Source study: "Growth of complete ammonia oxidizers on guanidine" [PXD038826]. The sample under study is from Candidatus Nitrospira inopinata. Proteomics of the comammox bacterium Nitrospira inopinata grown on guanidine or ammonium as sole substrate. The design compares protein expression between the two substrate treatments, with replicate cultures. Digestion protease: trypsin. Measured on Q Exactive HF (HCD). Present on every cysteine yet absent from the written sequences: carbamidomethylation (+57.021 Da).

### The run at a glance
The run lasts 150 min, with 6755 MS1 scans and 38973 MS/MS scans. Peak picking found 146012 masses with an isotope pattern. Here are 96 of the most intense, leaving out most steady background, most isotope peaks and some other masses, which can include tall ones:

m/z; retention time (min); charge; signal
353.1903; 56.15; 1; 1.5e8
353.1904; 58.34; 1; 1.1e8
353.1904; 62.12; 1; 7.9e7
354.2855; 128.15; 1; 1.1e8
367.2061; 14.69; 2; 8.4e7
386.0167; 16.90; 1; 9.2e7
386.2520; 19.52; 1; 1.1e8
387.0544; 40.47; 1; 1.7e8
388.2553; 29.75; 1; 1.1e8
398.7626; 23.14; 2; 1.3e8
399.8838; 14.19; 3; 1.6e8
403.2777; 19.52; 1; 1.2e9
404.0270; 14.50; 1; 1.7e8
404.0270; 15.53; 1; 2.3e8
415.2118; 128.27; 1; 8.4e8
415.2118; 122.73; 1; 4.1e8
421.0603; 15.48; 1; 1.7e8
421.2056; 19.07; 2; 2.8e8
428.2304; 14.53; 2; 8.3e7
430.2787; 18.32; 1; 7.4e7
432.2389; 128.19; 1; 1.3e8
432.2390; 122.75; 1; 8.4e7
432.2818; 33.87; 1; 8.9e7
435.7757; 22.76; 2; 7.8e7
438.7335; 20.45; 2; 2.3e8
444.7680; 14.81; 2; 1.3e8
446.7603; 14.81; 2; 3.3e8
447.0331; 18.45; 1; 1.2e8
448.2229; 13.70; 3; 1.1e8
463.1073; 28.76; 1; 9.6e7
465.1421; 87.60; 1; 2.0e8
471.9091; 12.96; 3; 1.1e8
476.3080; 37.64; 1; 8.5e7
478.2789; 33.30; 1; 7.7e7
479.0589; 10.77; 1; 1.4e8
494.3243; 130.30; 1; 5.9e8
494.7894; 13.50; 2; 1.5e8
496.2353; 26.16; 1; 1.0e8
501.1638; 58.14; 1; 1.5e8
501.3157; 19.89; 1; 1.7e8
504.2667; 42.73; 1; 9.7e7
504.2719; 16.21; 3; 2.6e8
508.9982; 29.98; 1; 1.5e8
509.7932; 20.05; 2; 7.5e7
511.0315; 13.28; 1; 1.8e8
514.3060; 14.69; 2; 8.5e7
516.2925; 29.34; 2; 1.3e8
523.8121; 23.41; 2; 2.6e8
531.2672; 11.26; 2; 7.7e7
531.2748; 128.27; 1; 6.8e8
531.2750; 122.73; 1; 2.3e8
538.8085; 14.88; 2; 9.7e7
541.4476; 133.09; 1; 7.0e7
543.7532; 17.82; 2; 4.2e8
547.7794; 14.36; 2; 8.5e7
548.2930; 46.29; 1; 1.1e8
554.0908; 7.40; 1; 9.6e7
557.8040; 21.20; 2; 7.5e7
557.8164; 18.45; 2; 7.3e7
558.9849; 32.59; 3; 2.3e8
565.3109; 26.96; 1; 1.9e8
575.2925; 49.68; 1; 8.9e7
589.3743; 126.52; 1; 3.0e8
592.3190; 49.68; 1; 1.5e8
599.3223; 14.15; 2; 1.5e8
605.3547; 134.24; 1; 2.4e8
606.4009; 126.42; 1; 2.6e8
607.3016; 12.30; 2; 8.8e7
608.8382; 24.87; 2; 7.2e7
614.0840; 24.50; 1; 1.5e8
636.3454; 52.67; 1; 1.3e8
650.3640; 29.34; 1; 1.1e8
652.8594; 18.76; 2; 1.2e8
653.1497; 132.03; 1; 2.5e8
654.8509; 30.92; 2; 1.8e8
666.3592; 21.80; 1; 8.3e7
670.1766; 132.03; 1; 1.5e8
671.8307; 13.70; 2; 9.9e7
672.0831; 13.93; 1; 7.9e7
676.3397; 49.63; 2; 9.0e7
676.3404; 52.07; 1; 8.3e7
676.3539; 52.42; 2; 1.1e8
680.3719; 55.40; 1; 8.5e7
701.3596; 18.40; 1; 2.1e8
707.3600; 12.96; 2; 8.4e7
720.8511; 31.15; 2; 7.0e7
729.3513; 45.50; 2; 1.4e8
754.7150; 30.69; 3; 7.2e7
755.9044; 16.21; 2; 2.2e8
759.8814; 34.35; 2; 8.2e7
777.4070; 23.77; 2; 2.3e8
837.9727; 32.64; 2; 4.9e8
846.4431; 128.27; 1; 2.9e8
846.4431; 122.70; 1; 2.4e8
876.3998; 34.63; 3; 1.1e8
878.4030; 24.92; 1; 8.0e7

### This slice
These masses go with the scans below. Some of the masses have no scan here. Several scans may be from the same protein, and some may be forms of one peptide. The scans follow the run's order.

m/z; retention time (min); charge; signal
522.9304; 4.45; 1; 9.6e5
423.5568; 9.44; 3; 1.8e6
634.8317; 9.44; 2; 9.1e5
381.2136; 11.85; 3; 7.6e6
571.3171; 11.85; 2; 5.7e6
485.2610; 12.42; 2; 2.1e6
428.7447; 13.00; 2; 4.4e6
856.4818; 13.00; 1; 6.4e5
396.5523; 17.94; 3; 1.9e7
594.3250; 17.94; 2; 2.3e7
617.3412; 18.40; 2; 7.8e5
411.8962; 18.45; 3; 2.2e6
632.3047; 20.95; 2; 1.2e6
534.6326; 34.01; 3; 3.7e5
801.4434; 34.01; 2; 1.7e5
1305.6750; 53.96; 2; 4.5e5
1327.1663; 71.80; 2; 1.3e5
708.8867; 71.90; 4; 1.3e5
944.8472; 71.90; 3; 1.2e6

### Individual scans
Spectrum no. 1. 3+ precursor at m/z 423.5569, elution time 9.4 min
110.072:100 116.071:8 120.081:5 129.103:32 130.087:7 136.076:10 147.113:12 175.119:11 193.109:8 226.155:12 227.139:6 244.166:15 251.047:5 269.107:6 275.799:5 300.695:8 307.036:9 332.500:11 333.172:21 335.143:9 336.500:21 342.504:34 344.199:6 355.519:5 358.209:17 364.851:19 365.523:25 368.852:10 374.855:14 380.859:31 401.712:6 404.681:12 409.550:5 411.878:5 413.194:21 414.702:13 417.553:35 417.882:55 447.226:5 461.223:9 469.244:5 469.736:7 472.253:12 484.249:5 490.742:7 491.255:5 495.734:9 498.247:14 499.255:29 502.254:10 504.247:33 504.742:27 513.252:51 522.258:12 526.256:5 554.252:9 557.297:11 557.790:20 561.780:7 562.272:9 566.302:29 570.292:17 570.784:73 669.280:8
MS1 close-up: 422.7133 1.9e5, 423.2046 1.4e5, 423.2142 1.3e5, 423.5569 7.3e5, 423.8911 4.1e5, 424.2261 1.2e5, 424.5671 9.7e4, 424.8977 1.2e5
Rank 1: HMREDRLSPK (confident)
Peak labels:
110.072 100 immonium H
116.071 8 ?
120.081 5 ?
129.103 32 y1-H2O
130.087 7 y1-NH3
136.076 10 ?
147.113 12 y1
175.119 11 ?
193.109 8 ?
226.155 12 y2-H2O
227.139 6 y2-NH3
244.166 15 y2
251.047 5 ?
269.107 6 b2
275.799 5 ?
300.695 8 y5++
307.036 9 ?
332.500 11 ?
333.172 21 ?
335.143 9 b5++
336.500 21 ?
342.504 34 ?
344.199 6 ?
355.519 5 ?
358.209 17 y6++
364.851 19 ?
365.523 25 ?
368.852 10 ?
374.855 14 ?
380.859 31 ?
401.712 6 ?
404.681 12 b6-NH3++
409.550 5 ?
411.878 5 ?
413.194 21 b6++
414.702 13 ?
417.553 35 p-H2O+++
417.882 55 p-NH3+++
447.226 5 ?
461.223 9 b7-NH3++
469.244 5 ?
469.736 7 b7++
472.253 12 int DRLS
484.249 5 ?
490.742 7 ?
491.255 5 ?
495.734 9 ?
498.247 14 ?
499.255 29 ?
502.254 10 ?
504.247 33 b8-H2O++
504.742 27 b8-NH3++
513.252 51 b8++
522.258 12 ?
526.256 5 a4
554.252 9 b4
557.297 11 y9-H2O++
557.790 20 y9-NH3++
561.780 7 b9++
562.272 9 ?
566.302 29 y9++
570.292 17 ?
570.784 73 ?
669.280 8 b5

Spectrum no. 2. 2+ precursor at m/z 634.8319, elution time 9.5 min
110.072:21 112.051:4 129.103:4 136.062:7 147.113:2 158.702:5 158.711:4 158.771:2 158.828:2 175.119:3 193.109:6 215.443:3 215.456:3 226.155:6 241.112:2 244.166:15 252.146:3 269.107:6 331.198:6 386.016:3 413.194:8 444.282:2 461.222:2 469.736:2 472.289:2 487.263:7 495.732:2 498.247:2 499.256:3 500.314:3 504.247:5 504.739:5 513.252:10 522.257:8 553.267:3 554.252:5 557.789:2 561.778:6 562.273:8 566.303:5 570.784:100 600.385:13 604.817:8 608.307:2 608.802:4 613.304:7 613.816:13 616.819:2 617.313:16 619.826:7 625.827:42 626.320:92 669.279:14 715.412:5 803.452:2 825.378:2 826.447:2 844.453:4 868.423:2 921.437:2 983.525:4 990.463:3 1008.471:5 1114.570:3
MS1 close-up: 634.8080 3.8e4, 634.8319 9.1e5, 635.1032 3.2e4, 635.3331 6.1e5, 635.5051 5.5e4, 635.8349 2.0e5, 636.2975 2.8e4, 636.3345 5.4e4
Same neutral mass as scan 1, in a different charge state and at about the same time. Shared peaks include scan 1's b5, b6++, b7++, b8++, b9++, y1, y2 and y9++.
Rank 1: HMREDRLSPK (confident)
Peak labels:
110.072 21 immonium H
112.051 4 ?
129.103 4 y1-H2O
136.062 7 ?
147.113 2 y1
158.702 5 ?
158.711 4 ?
158.771 2 ?
158.828 2 ?
175.119 3 ?
193.109 6 ?
215.443 3 ?
215.456 3 ?
226.155 6 y2-H2O
241.112 2 a2
244.166 15 y2
252.146 3 ?
269.107 6 b2
331.198 6 y3
386.016 3 ?
413.194 8 b6++
444.282 2 y4
461.222 2 b7-NH3++
469.736 2 b7++
472.289 2 ?
487.263 7 ?
495.732 2 ?
498.247 2 ?
499.256 3 ?
500.314 3 ?
504.247 5 b8-H2O++
504.739 5 b8-NH3++
513.252 10 b8++
522.257 8 ?
553.267 3 b9-NH3++
554.252 5 b4
557.789 2 y9-NH3++
561.778 6 b9++
562.273 8 ?
566.303 5 y9++
570.784 100 ?
600.385 13 y5
604.817 8 ?
608.307 2 ?
608.802 4 ?
613.304 7 ?
613.816 13 ?
616.819 2 ?
617.313 16 ?
619.826 7 ?
625.827 42 p-H2O++
626.320 92 p-NH3++
669.279 14 b5
715.412 5 y6
803.452 2 ?
825.378 2 b6
826.447 2 y7-H2O
844.453 4 y7
868.423 2 ?
921.437 2 b7-NH3
983.525 4 y8-NH3
990.463 3 ?
1008.471 5 b8-NH3
1114.570 3 y9-NH3

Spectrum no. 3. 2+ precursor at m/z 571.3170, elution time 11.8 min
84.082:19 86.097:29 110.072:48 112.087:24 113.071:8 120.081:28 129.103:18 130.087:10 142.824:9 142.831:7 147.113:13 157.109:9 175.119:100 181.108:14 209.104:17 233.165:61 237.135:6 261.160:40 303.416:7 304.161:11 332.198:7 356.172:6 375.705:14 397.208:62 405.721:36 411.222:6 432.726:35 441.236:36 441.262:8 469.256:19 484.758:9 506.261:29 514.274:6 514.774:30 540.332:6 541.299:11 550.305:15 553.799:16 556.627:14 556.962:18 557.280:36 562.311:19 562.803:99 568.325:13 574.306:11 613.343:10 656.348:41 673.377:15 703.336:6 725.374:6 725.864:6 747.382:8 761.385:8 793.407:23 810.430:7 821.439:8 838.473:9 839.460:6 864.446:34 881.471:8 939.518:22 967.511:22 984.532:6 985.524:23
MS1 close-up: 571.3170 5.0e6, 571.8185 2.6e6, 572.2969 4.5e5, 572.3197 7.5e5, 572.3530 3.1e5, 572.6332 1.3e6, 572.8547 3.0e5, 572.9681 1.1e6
Rank 1: LFAHVNRER (confident)
Peak labels:
84.082 19 ?
86.097 29 immonium L/I
110.072 48 immonium H
112.087 24 immonium R-NH3
113.071 8 ?
120.081 28 immonium F
129.103 18 ?
130.087 10 ?
142.824 9 ?
142.831 7 ?
147.113 13 ?
157.109 9 y1-H2O
175.119 100 y1
181.108 14 int AH-CO
209.104 17 int AH
233.165 61 a2
237.135 6 int HV
261.160 40 b2
303.416 7 ?
304.161 11 y2
332.198 7 b3
356.172 6 int FAH
375.705 14 ?
397.208 62 y6-NH3++
405.721 36 y6++
411.222 6 b7-NH3++
432.726 35 y7-NH3++
441.236 36 y7++
441.262 8 a4
469.256 19 b4
484.758 9 ?
506.261 29 y8-NH3++
514.274 6 ?
514.774 30 y8++
540.332 6 a5
541.299 11 ?
550.305 15 ?
553.799 16 ?
556.627 14 ?
556.962 18 ?
557.280 36 y4-NH3
562.311 19 p-H2O++
562.803 99 p-NH3++
568.325 13 b5
574.306 11 y4
613.343 10 ?
656.348 41 y5-NH3
673.377 15 y5
703.336 6 ?
725.374 6 ?
725.864 6 ?
747.382 8 ?
761.385 8 ?
793.407 23 y6-NH3
810.430 7 y6
821.439 8 b7-NH3
838.473 9 b7
839.460 6 ?
864.446 34 y7-NH3
881.471 8 y7
939.518 22 a8
967.511 22 b8
984.532 6 ?
985.524 23 ?

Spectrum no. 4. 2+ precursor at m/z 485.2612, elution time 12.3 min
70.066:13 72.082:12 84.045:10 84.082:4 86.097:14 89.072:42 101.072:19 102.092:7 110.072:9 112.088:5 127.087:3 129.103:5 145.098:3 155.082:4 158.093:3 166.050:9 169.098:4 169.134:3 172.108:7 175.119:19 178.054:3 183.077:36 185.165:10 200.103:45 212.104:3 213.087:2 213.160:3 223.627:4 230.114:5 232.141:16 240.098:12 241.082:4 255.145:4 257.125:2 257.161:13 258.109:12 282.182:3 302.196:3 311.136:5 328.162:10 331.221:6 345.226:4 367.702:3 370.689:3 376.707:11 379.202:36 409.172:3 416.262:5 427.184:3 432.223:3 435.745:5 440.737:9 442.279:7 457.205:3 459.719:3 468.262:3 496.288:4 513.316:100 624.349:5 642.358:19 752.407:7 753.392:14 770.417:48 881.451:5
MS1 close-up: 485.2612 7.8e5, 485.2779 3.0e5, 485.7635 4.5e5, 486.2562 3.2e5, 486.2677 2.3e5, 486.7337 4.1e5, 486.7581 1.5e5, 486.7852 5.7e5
Rank 1: AQQEPAIGR (confident)
Peak labels:
70.066 13 immonium P
72.082 12 ?
84.045 10 immonium E-H2O
84.082 4 ?
86.097 14 immonium L/I
89.072 42 ?
101.072 19 immonium Q
102.092 7 ?
110.072 9 ?
112.088 5 immonium R-NH3
127.087 3 ?
129.103 5 ?
145.098 3 ?
155.082 4 ?
158.093 3 y1-NH3
166.050 9 ?
169.098 4 int PA
169.134 3 ?
172.108 7 a2
175.119 19 y1
178.054 3 ?
183.077 36 b2-NH3
185.165 10 ?
200.103 45 b2
212.104 3 ?
213.087 2 ?
213.160 3 ?
223.627 4 ?
230.114 5 int QE-CO
232.141 16 y2
240.098 12 int QE-H2O
241.082 4 ?
255.145 4 ?
257.125 2 int QQ
257.161 13 y5++
258.109 12 int QE
282.182 3 int PAI
302.196 3 ?
311.136 5 b3-NH3
328.162 10 b3
331.221 6 ?
345.226 4 y3
367.702 3 ?
370.689 3 ?
376.707 11 y7-H2O++
379.202 36 ?
409.172 3 ?
416.262 5 y4
427.184 3 ?
432.223 3 ?
435.745 5 ?
440.737 9 y8-H2O++
442.279 7 ?
457.205 3 b4
459.719 3 ?
468.262 3 ?
496.288 4 y5-NH3
513.316 100 y5
624.349 5 y6-H2O
642.358 19 y6
752.407 7 y7-H2O
753.392 14 y7-NH3
770.417 48 y7
881.451 5 y8-NH3

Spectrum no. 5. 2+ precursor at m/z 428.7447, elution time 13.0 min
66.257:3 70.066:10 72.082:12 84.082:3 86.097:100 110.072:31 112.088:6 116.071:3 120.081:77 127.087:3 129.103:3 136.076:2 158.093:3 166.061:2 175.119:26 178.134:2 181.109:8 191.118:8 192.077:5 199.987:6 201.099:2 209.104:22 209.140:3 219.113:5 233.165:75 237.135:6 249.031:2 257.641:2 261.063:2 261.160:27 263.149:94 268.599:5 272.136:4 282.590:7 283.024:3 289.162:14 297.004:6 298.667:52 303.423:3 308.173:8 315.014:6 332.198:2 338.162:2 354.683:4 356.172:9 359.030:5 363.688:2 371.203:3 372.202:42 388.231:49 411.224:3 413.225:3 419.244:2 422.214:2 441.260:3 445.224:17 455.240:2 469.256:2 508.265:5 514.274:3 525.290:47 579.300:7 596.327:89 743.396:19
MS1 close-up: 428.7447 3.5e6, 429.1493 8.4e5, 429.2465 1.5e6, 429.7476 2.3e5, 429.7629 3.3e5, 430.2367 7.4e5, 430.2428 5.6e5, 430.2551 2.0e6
Relative to scan 3, the neutral mass is about 285.14 Da lighter. Recurring here: scan 3's b2, b3, b4 and y1. Moved by the same mass, divided by the ion's charge: scan 3's y4 to 289.162 (y2 here), y5 to 388.231 (y3 here), y6 to 525.290 (y4 here), y6++ to 263.149 (y4++ here), y7 to 596.327 (y5 here).
Rank 1: LFAHVNR (confident)
Peak labels:
66.257 3 ?
70.066 10 ?
72.082 12 immonium V
84.082 3 ?
86.097 100 immonium L/I
110.072 31 immonium H
112.088 6 immonium R-NH3
116.071 3 ?
120.081 77 immonium F
127.087 3 ?
129.103 3 ?
136.076 2 ?
158.093 3 y1-NH3
166.061 2 ?
175.119 26 y1
178.134 2 ?
181.109 8 int AH-CO
191.118 8 int FA-CO
192.077 5 ?
199.987 6 ?
201.099 2 ?
209.104 22 int AH
209.140 3 int HV-CO
219.113 5 int FA
233.165 75 a2
237.135 6 int HV
249.031 2 ?
257.641 2 ?
261.063 2 ?
261.160 27 b2
263.149 94 y4++
268.599 5 ?
272.136 4 y2-NH3
282.590 7 ?
283.024 3 ?
289.162 14 y2
297.004 6 ?
298.667 52 y5++
303.423 3 ?
308.173 8 int AHV
315.014 6 ?
332.198 2 b3
338.162 2 ?
354.683 4 ?
356.172 9 int FAH
359.030 5 ?
363.688 2 y6-NH3++
371.203 3 y3-NH3
372.202 42 y6++
388.231 49 y3
411.224 3 ?
413.225 3 ?
419.244 2 ?
422.214 2 int AHVN
441.260 3 a4
445.224 17 ?
455.240 2 int FAHV
469.256 2 b4
508.265 5 y4-NH3
514.274 3 ?
525.290 47 y4
579.300 7 y5-NH3
596.327 89 y5
743.396 19 y6

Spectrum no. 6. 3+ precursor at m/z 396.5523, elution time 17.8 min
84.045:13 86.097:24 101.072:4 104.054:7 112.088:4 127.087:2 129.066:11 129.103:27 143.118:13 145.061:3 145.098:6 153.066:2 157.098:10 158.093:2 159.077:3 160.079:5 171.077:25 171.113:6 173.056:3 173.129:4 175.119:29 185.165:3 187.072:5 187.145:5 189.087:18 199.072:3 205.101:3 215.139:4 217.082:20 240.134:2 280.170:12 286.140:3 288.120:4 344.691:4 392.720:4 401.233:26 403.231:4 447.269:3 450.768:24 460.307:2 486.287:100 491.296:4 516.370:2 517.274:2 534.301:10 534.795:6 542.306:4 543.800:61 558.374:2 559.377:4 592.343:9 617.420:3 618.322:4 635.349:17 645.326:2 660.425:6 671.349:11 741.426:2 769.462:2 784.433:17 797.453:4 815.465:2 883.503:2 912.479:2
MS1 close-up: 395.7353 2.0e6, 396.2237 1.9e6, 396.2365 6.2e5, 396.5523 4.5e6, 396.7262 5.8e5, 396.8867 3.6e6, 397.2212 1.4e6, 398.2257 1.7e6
Rank 1: TDAVLERVER (confident)
Peak labels:
84.045 13 immonium E-H2O
86.097 24 immonium L/I
101.072 4 ?
104.054 7 ?
112.088 4 immonium R-NH3
127.087 2 ?
129.066 11 ?
129.103 27 ?
143.118 13 int AV-CO
145.061 3 ?
145.098 6 ?
153.066 2 ?
157.098 10 ?
158.093 2 y1-NH3
159.077 3 int DA-CO
160.079 5 ?
171.077 25 ?
171.113 6 int AV
173.056 3 ?
173.129 4 ?
175.119 29 y1
185.165 3 ?
187.072 5 int DA
187.145 5 ?
189.087 18 a2
199.072 3 b2-H2O
205.101 3 ?
215.139 4 ?
217.082 20 b2
240.134 2 ?
280.170 12 y4++
286.140 3 int DAV
288.120 4 b3
344.691 4 y5++
392.720 4 y6-NH3++
401.233 26 y6++
403.231 4 y3
447.269 3 ?
450.768 24 y7++
460.307 2 ?
486.287 100 y8++
491.296 4 ?
516.370 2 ?
517.274 2 ?
534.301 10 ?
534.795 6 y9-H2O++
542.306 4 y4-NH3
543.800 61 y9++
558.374 2 ?
559.377 4 ?
592.343 9 ?
617.420 3 ?
618.322 4 ?
635.349 17 ?
645.326 2 ?
660.425 6 ?
671.349 11 y5-NH3
741.426 2 ?
769.462 2 ?
784.433 17 y6-NH3
797.453 4 ?
815.465 2 ?
883.503 2 y7-NH3
912.479 2 ?

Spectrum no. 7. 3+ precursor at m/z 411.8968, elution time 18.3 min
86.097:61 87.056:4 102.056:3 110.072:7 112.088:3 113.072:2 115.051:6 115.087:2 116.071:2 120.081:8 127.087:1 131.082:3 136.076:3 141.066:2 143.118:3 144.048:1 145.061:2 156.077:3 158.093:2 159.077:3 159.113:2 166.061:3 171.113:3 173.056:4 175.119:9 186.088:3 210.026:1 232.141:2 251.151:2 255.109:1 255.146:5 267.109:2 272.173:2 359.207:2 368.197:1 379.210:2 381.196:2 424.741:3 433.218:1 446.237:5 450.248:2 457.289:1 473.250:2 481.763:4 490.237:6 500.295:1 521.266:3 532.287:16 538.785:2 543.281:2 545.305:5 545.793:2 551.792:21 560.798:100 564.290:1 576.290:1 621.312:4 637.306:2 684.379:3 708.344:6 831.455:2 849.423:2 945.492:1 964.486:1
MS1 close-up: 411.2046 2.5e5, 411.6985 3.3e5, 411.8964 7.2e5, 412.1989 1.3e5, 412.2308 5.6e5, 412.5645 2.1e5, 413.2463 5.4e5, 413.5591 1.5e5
Rank 1: IGTNFRVSSPR (confident)
Peak labels:
86.097 61 immonium L/I
87.056 4 immonium N
102.056 3 ?
110.072 7 ?
112.088 3 immonium R-NH3
113.072 2 ?
115.051 6 ?
115.087 2 ?
116.071 2 ?
120.081 8 immonium F
127.087 1 ?
131.082 3 int GT-CO
136.076 3 ?
141.066 2 int GT-H2O
143.118 3 a2
144.048 1 ?
145.061 2 ?
156.077 3 ?
158.093 2 y1-NH3
159.077 3 int GT
159.113 2 ?
166.061 3 ?
171.113 3 b2
173.056 4 ?
175.119 9 y1
186.088 3 ?
210.026 1 ?
232.141 2 ?
251.151 2 ?
255.109 1 ?
255.146 5 y2-NH3
267.109 2 ?
272.173 2 y2
359.207 2 y3
368.197 1 b4-H2O
379.210 2 ?
381.196 2 ?
424.741 3 y7++
433.218 1 ?
446.237 5 y4
450.248 2 ?
457.289 1 ?
473.250 2 ?
481.763 4 b9++
490.237 6 ?
500.295 1 ?
521.266 3 ?
532.287 16 y9++
538.785 2 ?
543.281 2 ?
545.305 5 y5
545.793 2 ?
551.792 21 y10-H2O++
560.798 100 y10++
564.290 1 ?
576.290 1 ?
621.312 4 ?
637.306 2 ?
684.379 3 y6-NH3
708.344 6 ?
831.455 2 y7-NH3
849.423 2 ?
945.492 1 ?
964.486 1 ?

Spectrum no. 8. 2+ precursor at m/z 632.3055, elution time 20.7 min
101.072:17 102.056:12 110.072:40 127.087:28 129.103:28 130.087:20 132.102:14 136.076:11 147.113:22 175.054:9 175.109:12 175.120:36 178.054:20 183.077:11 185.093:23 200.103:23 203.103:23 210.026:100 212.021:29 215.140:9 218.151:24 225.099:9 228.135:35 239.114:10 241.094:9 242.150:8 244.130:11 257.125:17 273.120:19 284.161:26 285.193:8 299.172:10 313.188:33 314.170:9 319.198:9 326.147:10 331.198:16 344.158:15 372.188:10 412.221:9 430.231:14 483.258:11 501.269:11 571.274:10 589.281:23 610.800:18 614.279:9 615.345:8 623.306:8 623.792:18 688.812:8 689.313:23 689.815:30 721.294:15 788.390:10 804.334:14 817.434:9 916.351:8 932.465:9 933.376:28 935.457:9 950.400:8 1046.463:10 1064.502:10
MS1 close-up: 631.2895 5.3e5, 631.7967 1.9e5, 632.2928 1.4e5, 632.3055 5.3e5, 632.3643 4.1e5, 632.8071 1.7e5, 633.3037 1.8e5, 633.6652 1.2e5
Rank 1: [+43.0058]-TREQMDELAK (tentative)
Peak labels:
101.072 17 immonium Q
102.056 12 immonium E
110.072 40 ?
127.087 28 ?
129.103 28 y1-H2O
130.087 20 y1-NH3
132.102 14 ?
136.076 11 ?
147.113 22 y1
175.054 9 ?
175.109 12 ?
175.120 36 ?
178.054 20 ?
183.077 11 ?
185.093 23 ?
200.103 23 ?
203.103 23 ?
210.026 100 ?
212.021 29 ?
215.140 9 ?
218.151 24 y2
225.099 9 ?
228.135 35 ?
239.114 10 ?
241.094 9 ?
242.150 8 ?
244.130 11 ?
257.125 17 ?
273.120 19 ?
284.161 26 ?
285.193 8 ?
299.172 10 ?
313.188 33 ?
314.170 9 ?
319.198 9 ?
326.147 10 ?
331.198 16 ?
344.158 15 ?
372.188 10 ?
412.221 9 ?
430.231 14 ?
483.258 11 ?
501.269 11 ?
571.274 10 ?
589.281 23 ?
610.800 18 ?
614.279 9 ?
615.345 8 ?
623.306 8 p-H2O++
623.792 18 p-NH3++
688.812 8 ?
689.313 23 ?
689.815 30 ?
721.294 15 ?
788.390 10 ?
804.334 14 b6
817.434 9 ?
916.351 8 b7-NH3
932.465 9 ?
933.376 28 b7
935.457 9 ?
950.400 8 ?
1046.463 10 b8
1064.502 10 ?

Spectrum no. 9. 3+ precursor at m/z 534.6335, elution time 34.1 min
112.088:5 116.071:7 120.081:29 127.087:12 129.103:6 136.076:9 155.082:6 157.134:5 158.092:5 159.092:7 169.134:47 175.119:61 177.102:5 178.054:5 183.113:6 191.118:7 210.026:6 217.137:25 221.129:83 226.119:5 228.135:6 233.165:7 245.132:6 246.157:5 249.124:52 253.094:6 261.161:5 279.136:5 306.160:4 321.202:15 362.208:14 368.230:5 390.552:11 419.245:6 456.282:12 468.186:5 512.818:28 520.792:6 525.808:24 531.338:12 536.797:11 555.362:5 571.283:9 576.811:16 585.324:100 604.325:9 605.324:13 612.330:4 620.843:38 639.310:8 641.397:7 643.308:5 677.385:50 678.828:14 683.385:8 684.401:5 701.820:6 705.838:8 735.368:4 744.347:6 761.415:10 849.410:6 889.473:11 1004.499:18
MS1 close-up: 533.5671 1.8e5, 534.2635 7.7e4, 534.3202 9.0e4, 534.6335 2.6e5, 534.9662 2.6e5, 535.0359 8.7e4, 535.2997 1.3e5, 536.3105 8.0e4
Rank 1: TFLAPGANALDTVRR (fairly confident)
Peak labels:
112.088 5 immonium R-NH3
116.071 7 ?
120.081 29 immonium F
127.087 12 int PG-CO
129.103 6 ?
136.076 9 ?
155.082 6 int PG
157.134 5 ?
158.092 5 y1-NH3
159.092 7 ?
169.134 47 ?
175.119 61 y1
177.102 5 ?
178.054 5 ?
183.113 6 ?
191.118 7 ?
210.026 6 ?
217.137 25 ?
221.129 83 a2
226.119 5 int APG
228.135 6 ?
233.165 7 int FL-CO
245.132 6 ?
246.157 5 ?
249.124 52 b2
253.094 6 ?
261.161 5 int FL
279.136 5 ?
306.160 4 ?
321.202 15 ?
362.208 14 b3
368.230 5 ?
390.552 11 ?
419.245 6 ?
456.282 12 ?
468.186 5 ?
512.818 28 ?
520.792 6 ?
525.808 24 ?
531.338 12 y4
536.797 11 y10++
555.362 5 ?
571.283 9 ?
576.811 16 y11-NH3++
585.324 100 y11++
604.325 9 ?
605.324 13 ?
612.330 4 y12-NH3++
620.843 38 y12++
639.310 8 ?
641.397 7 ?
643.308 5 ?
677.385 50 y13++
678.828 14 ?
683.385 8 ?
684.401 5 ?
701.820 6 ?
705.838 8 ?
735.368 4 ?
744.347 6 ?
761.415 10 ?
849.410 6 ?
889.473 11 ?
1004.499 18 ?

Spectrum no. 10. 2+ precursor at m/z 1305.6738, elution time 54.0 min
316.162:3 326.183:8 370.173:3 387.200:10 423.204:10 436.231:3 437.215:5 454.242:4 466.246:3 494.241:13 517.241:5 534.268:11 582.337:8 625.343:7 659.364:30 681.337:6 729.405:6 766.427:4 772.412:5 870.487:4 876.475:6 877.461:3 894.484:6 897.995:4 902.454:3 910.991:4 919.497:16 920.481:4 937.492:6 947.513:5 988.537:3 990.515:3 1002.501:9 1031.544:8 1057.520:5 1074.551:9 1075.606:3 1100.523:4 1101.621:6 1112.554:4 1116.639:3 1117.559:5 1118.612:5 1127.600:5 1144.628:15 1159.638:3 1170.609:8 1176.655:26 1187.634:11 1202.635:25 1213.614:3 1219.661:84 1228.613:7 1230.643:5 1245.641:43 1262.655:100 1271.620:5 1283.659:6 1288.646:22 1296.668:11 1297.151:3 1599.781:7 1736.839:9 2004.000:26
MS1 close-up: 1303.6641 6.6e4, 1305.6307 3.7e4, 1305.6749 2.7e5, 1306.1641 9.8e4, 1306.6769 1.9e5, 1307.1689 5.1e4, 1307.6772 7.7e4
Rank 1: FFQAIPAVHSTDALSGQNFVFGTR (leaning)
Peak labels:
316.162 3 y3-NH3
326.183 8 ?
370.173 3 ?
387.200 10 ?
423.204 10 b3
436.231 3 ?
437.215 5 ?
454.242 4 ?
466.246 3 a4
494.241 13 b4
517.241 5 ?
534.268 11 ?
582.337 8 ?
625.343 7 ?
659.364 30 ?
681.337 6 ?
729.405 6 ?
766.427 4 ?
772.412 5 ?
870.487 4 ?
876.475 6 ?
877.461 3 ?
894.484 6 ?
897.995 4 ?
902.454 3 ?
910.991 4 ?
919.497 16 ?
920.481 4 ?
937.492 6 ?
947.513 5 ?
988.537 3 ?
990.515 3 ?
1002.501 9 y19++
1031.544 8 ?
1057.520 5 b20-NH3++
1074.551 9 ?
1075.606 3 ?
1100.523 4 ?
1101.621 6 ?
1112.554 4 y10
1116.639 3 ?
1117.559 5 ?
1118.612 5 ?
1127.600 5 ?
1144.628 15 ?
1159.638 3 ?
1170.609 8 ?
1176.655 26 ?
1187.634 11 ?
1202.635 25 ?
1213.614 3 ?
1219.661 84 ?
1228.613 7 ?
1230.643 5 ?
1245.641 43 ?
1262.655 100 ?
1271.620 5 ?
1283.659 6 ?
1288.646 22 ?
1296.668 11 y12
1297.151 3 p-NH3++
1599.781 7 y15
1736.839 9 y16
2004.000 26 y19

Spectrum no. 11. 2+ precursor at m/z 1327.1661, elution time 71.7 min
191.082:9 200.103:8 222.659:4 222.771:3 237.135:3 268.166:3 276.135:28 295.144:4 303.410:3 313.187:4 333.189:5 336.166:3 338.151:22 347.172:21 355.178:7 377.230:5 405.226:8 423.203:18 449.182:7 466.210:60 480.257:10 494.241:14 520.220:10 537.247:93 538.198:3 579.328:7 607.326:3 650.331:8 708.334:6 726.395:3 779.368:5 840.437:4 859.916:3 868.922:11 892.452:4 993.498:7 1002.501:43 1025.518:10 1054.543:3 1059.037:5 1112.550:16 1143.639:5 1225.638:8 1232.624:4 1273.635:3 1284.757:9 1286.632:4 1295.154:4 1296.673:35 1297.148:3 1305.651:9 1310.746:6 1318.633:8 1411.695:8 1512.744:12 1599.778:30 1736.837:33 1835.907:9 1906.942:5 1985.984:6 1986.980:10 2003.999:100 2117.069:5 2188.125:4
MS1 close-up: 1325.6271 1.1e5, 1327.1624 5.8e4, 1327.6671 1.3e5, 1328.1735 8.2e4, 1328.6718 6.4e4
Rank 1: [+43.0058]-FFQAIPAVHSTDALSGQNFVFGTR (fairly confident)
Peak labels:
191.082 9 b1
200.103 8 int QA
222.659 4 ?
222.771 3 ?
237.135 3 int VH
268.166 3 int PAV
276.135 28 int FQ
295.144 4 ?
303.410 3 ?
313.187 4 int QAI
333.189 5 y3
336.166 3 ?
338.151 22 b2
347.172 21 int FQA
355.178 7 ?
377.230 5 ?
405.226 8 int PAVH
423.203 18 ?
449.182 7 b3-NH3
466.210 60 b3
480.257 10 y4
494.241 14 ?
520.220 10 b4-NH3
537.247 93 b4
538.198 3 ?
579.328 7 y5
607.326 3 ?
650.331 8 b5
708.334 6 ?
726.395 3 y6
779.368 5 ?
840.437 4 y7
859.916 3 y16-H2O++
868.922 11 y16++
892.452 4 ?
993.498 7 y19-H2O++
1002.501 43 y19++
1025.518 10 y9
1054.543 3 b9
1059.037 5 y20++
1112.550 16 y10
1143.639 5 ?
1225.638 8 y11
1232.624 4 ?
1273.635 3 ?
1284.757 9 ?
1286.632 4 ?
1295.154 4 ?
1296.673 35 y12
1297.148 3 ?
1305.651 9 ?
1310.746 6 ?
1318.633 8 ?
1411.695 8 y13
1512.744 12 y14
1599.778 30 y15
1736.837 33 y16
1835.907 9 y17
1906.942 5 y18
1985.984 6 y19-H2O
1986.980 10 y19-NH3
2003.999 100 y19
2117.069 5 y20
2188.125 4 y21

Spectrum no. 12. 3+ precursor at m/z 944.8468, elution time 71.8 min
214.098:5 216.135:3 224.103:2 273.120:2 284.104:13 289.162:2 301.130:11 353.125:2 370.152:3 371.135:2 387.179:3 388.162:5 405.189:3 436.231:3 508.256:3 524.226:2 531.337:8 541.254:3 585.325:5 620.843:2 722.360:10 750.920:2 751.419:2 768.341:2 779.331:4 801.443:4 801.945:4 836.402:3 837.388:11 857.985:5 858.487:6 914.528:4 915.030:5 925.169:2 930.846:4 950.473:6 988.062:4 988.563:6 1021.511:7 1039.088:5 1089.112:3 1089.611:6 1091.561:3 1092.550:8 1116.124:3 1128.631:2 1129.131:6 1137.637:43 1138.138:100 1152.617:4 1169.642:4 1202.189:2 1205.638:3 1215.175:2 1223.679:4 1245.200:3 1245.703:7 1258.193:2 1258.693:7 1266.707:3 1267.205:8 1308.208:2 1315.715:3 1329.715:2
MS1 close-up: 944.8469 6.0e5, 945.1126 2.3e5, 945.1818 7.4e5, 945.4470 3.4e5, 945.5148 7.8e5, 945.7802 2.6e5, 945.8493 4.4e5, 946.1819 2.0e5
Compared with scan 9, this peptide measures about 1230.64 Da heavier. The peaks in common include that scan's y4, y11++ and y12++.
Rank 1: WNSK[+43.0058]PTTFILTFLAPGANALDTVRR (fairly confident)
Peak labels:
214.098 5 ?
216.135 3 ?
224.103 2 ?
273.120 2 ?
284.104 13 b2-NH3
289.162 2 ?
301.130 11 b2
353.125 2 ?
370.152 3 b3-H2O
371.135 2 b3-NH3
387.179 3 ?
388.162 5 b3
405.189 3 ?
436.231 3 ?
508.256 3 ?
524.226 2 ?
531.337 8 y4
541.254 3 b4-H2O
585.325 5 y11++
620.843 2 y12++
722.360 10 ?
750.920 2 y14++
751.419 2 y14++ M+1
768.341 2 ?
779.331 4 ?
801.443 4 y15++
801.945 4 y15++ M+1
836.402 3 ?
837.388 11 ?
857.985 5 y16++
858.487 6 y16++ M+1
914.528 4 y17++
915.030 5 y17++ M+1
925.169 2 ?
930.846 4 ?
950.473 6 ?
988.062 4 y18++
988.563 6 y18++ M+1
1021.511 7 ?
1039.088 5 ?
1089.112 3 y20++
1089.611 6 y20++ M+1
1091.561 3 ?
1092.550 8 ?
1116.124 3 ?
1128.631 2 y21-H2O++
1129.131 6 y21-NH3++
1137.637 43 y21++
1138.138 100 y21++ M+1
1152.617 4 y11-NH3
1169.642 4 y11
1202.189 2 ?
1205.638 3 ?
1215.175 2 ?
1223.679 4 ?
1245.200 3 ?
1245.703 7 ?
1258.193 2 y23-NH3++
1258.693 7 y23-NH3++ M+1
1266.707 3 y23++
1267.205 8 y23++ M+1
1308.208 2 ?
1315.715 3 ?
1329.715 2 b24++

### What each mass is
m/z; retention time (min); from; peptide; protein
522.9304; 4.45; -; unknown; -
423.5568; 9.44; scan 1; HMREDRLSPK; acrB
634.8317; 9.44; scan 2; HMREDRLSPK; acrB
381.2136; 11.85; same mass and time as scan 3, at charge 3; LFAHVNRER; acrB
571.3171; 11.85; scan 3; LFAHVNRER; acrB
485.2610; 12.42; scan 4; AQQEPAIGR; acrB
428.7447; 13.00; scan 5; LFAHVNR; acrB
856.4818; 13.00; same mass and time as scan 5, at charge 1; LFAHVNR; acrB
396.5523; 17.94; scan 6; TDAVLERVER; acrB
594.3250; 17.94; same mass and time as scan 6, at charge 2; TDAVLERVER; acrB
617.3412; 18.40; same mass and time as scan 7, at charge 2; IGTNFRVSSPR; acrB
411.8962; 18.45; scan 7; IGTNFRVSSPR; acrB
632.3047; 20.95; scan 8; [+43.0058]-TREQMDELAK (uncertain); acrB, if the peptide is right
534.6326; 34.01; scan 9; TFLAPGANALDTVRR; acrB
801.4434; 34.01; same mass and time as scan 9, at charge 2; TFLAPGANALDTVRR; acrB
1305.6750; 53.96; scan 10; FFQAIPAVHSTDALSGQNFVFGTR (uncertain); acrB, if the peptide is right
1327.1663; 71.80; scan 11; [+43.0058]-FFQAIPAVHSTDALSGQNFVFGTR; acrB
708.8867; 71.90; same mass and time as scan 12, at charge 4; WNSK[+43.0058]PTTFILTFLAPGANALDTVRR; acrB
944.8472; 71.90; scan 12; WNSK[+43.0058]PTTFILTFLAPGANALDTVRR; acrB

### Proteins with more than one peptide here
- Scans 1, 2, 3, 4, 5, 6, 7, 9, 11 and 12: 9 peptides of Multidrug efflux system protein (acrB, A0A0S4KMK0, Candidatus Nitrospira). These scans cover residues 283-307, 421-430, 584-617 and 703-731 of its 1049 residues. Scans 8 and 10 may belong here too.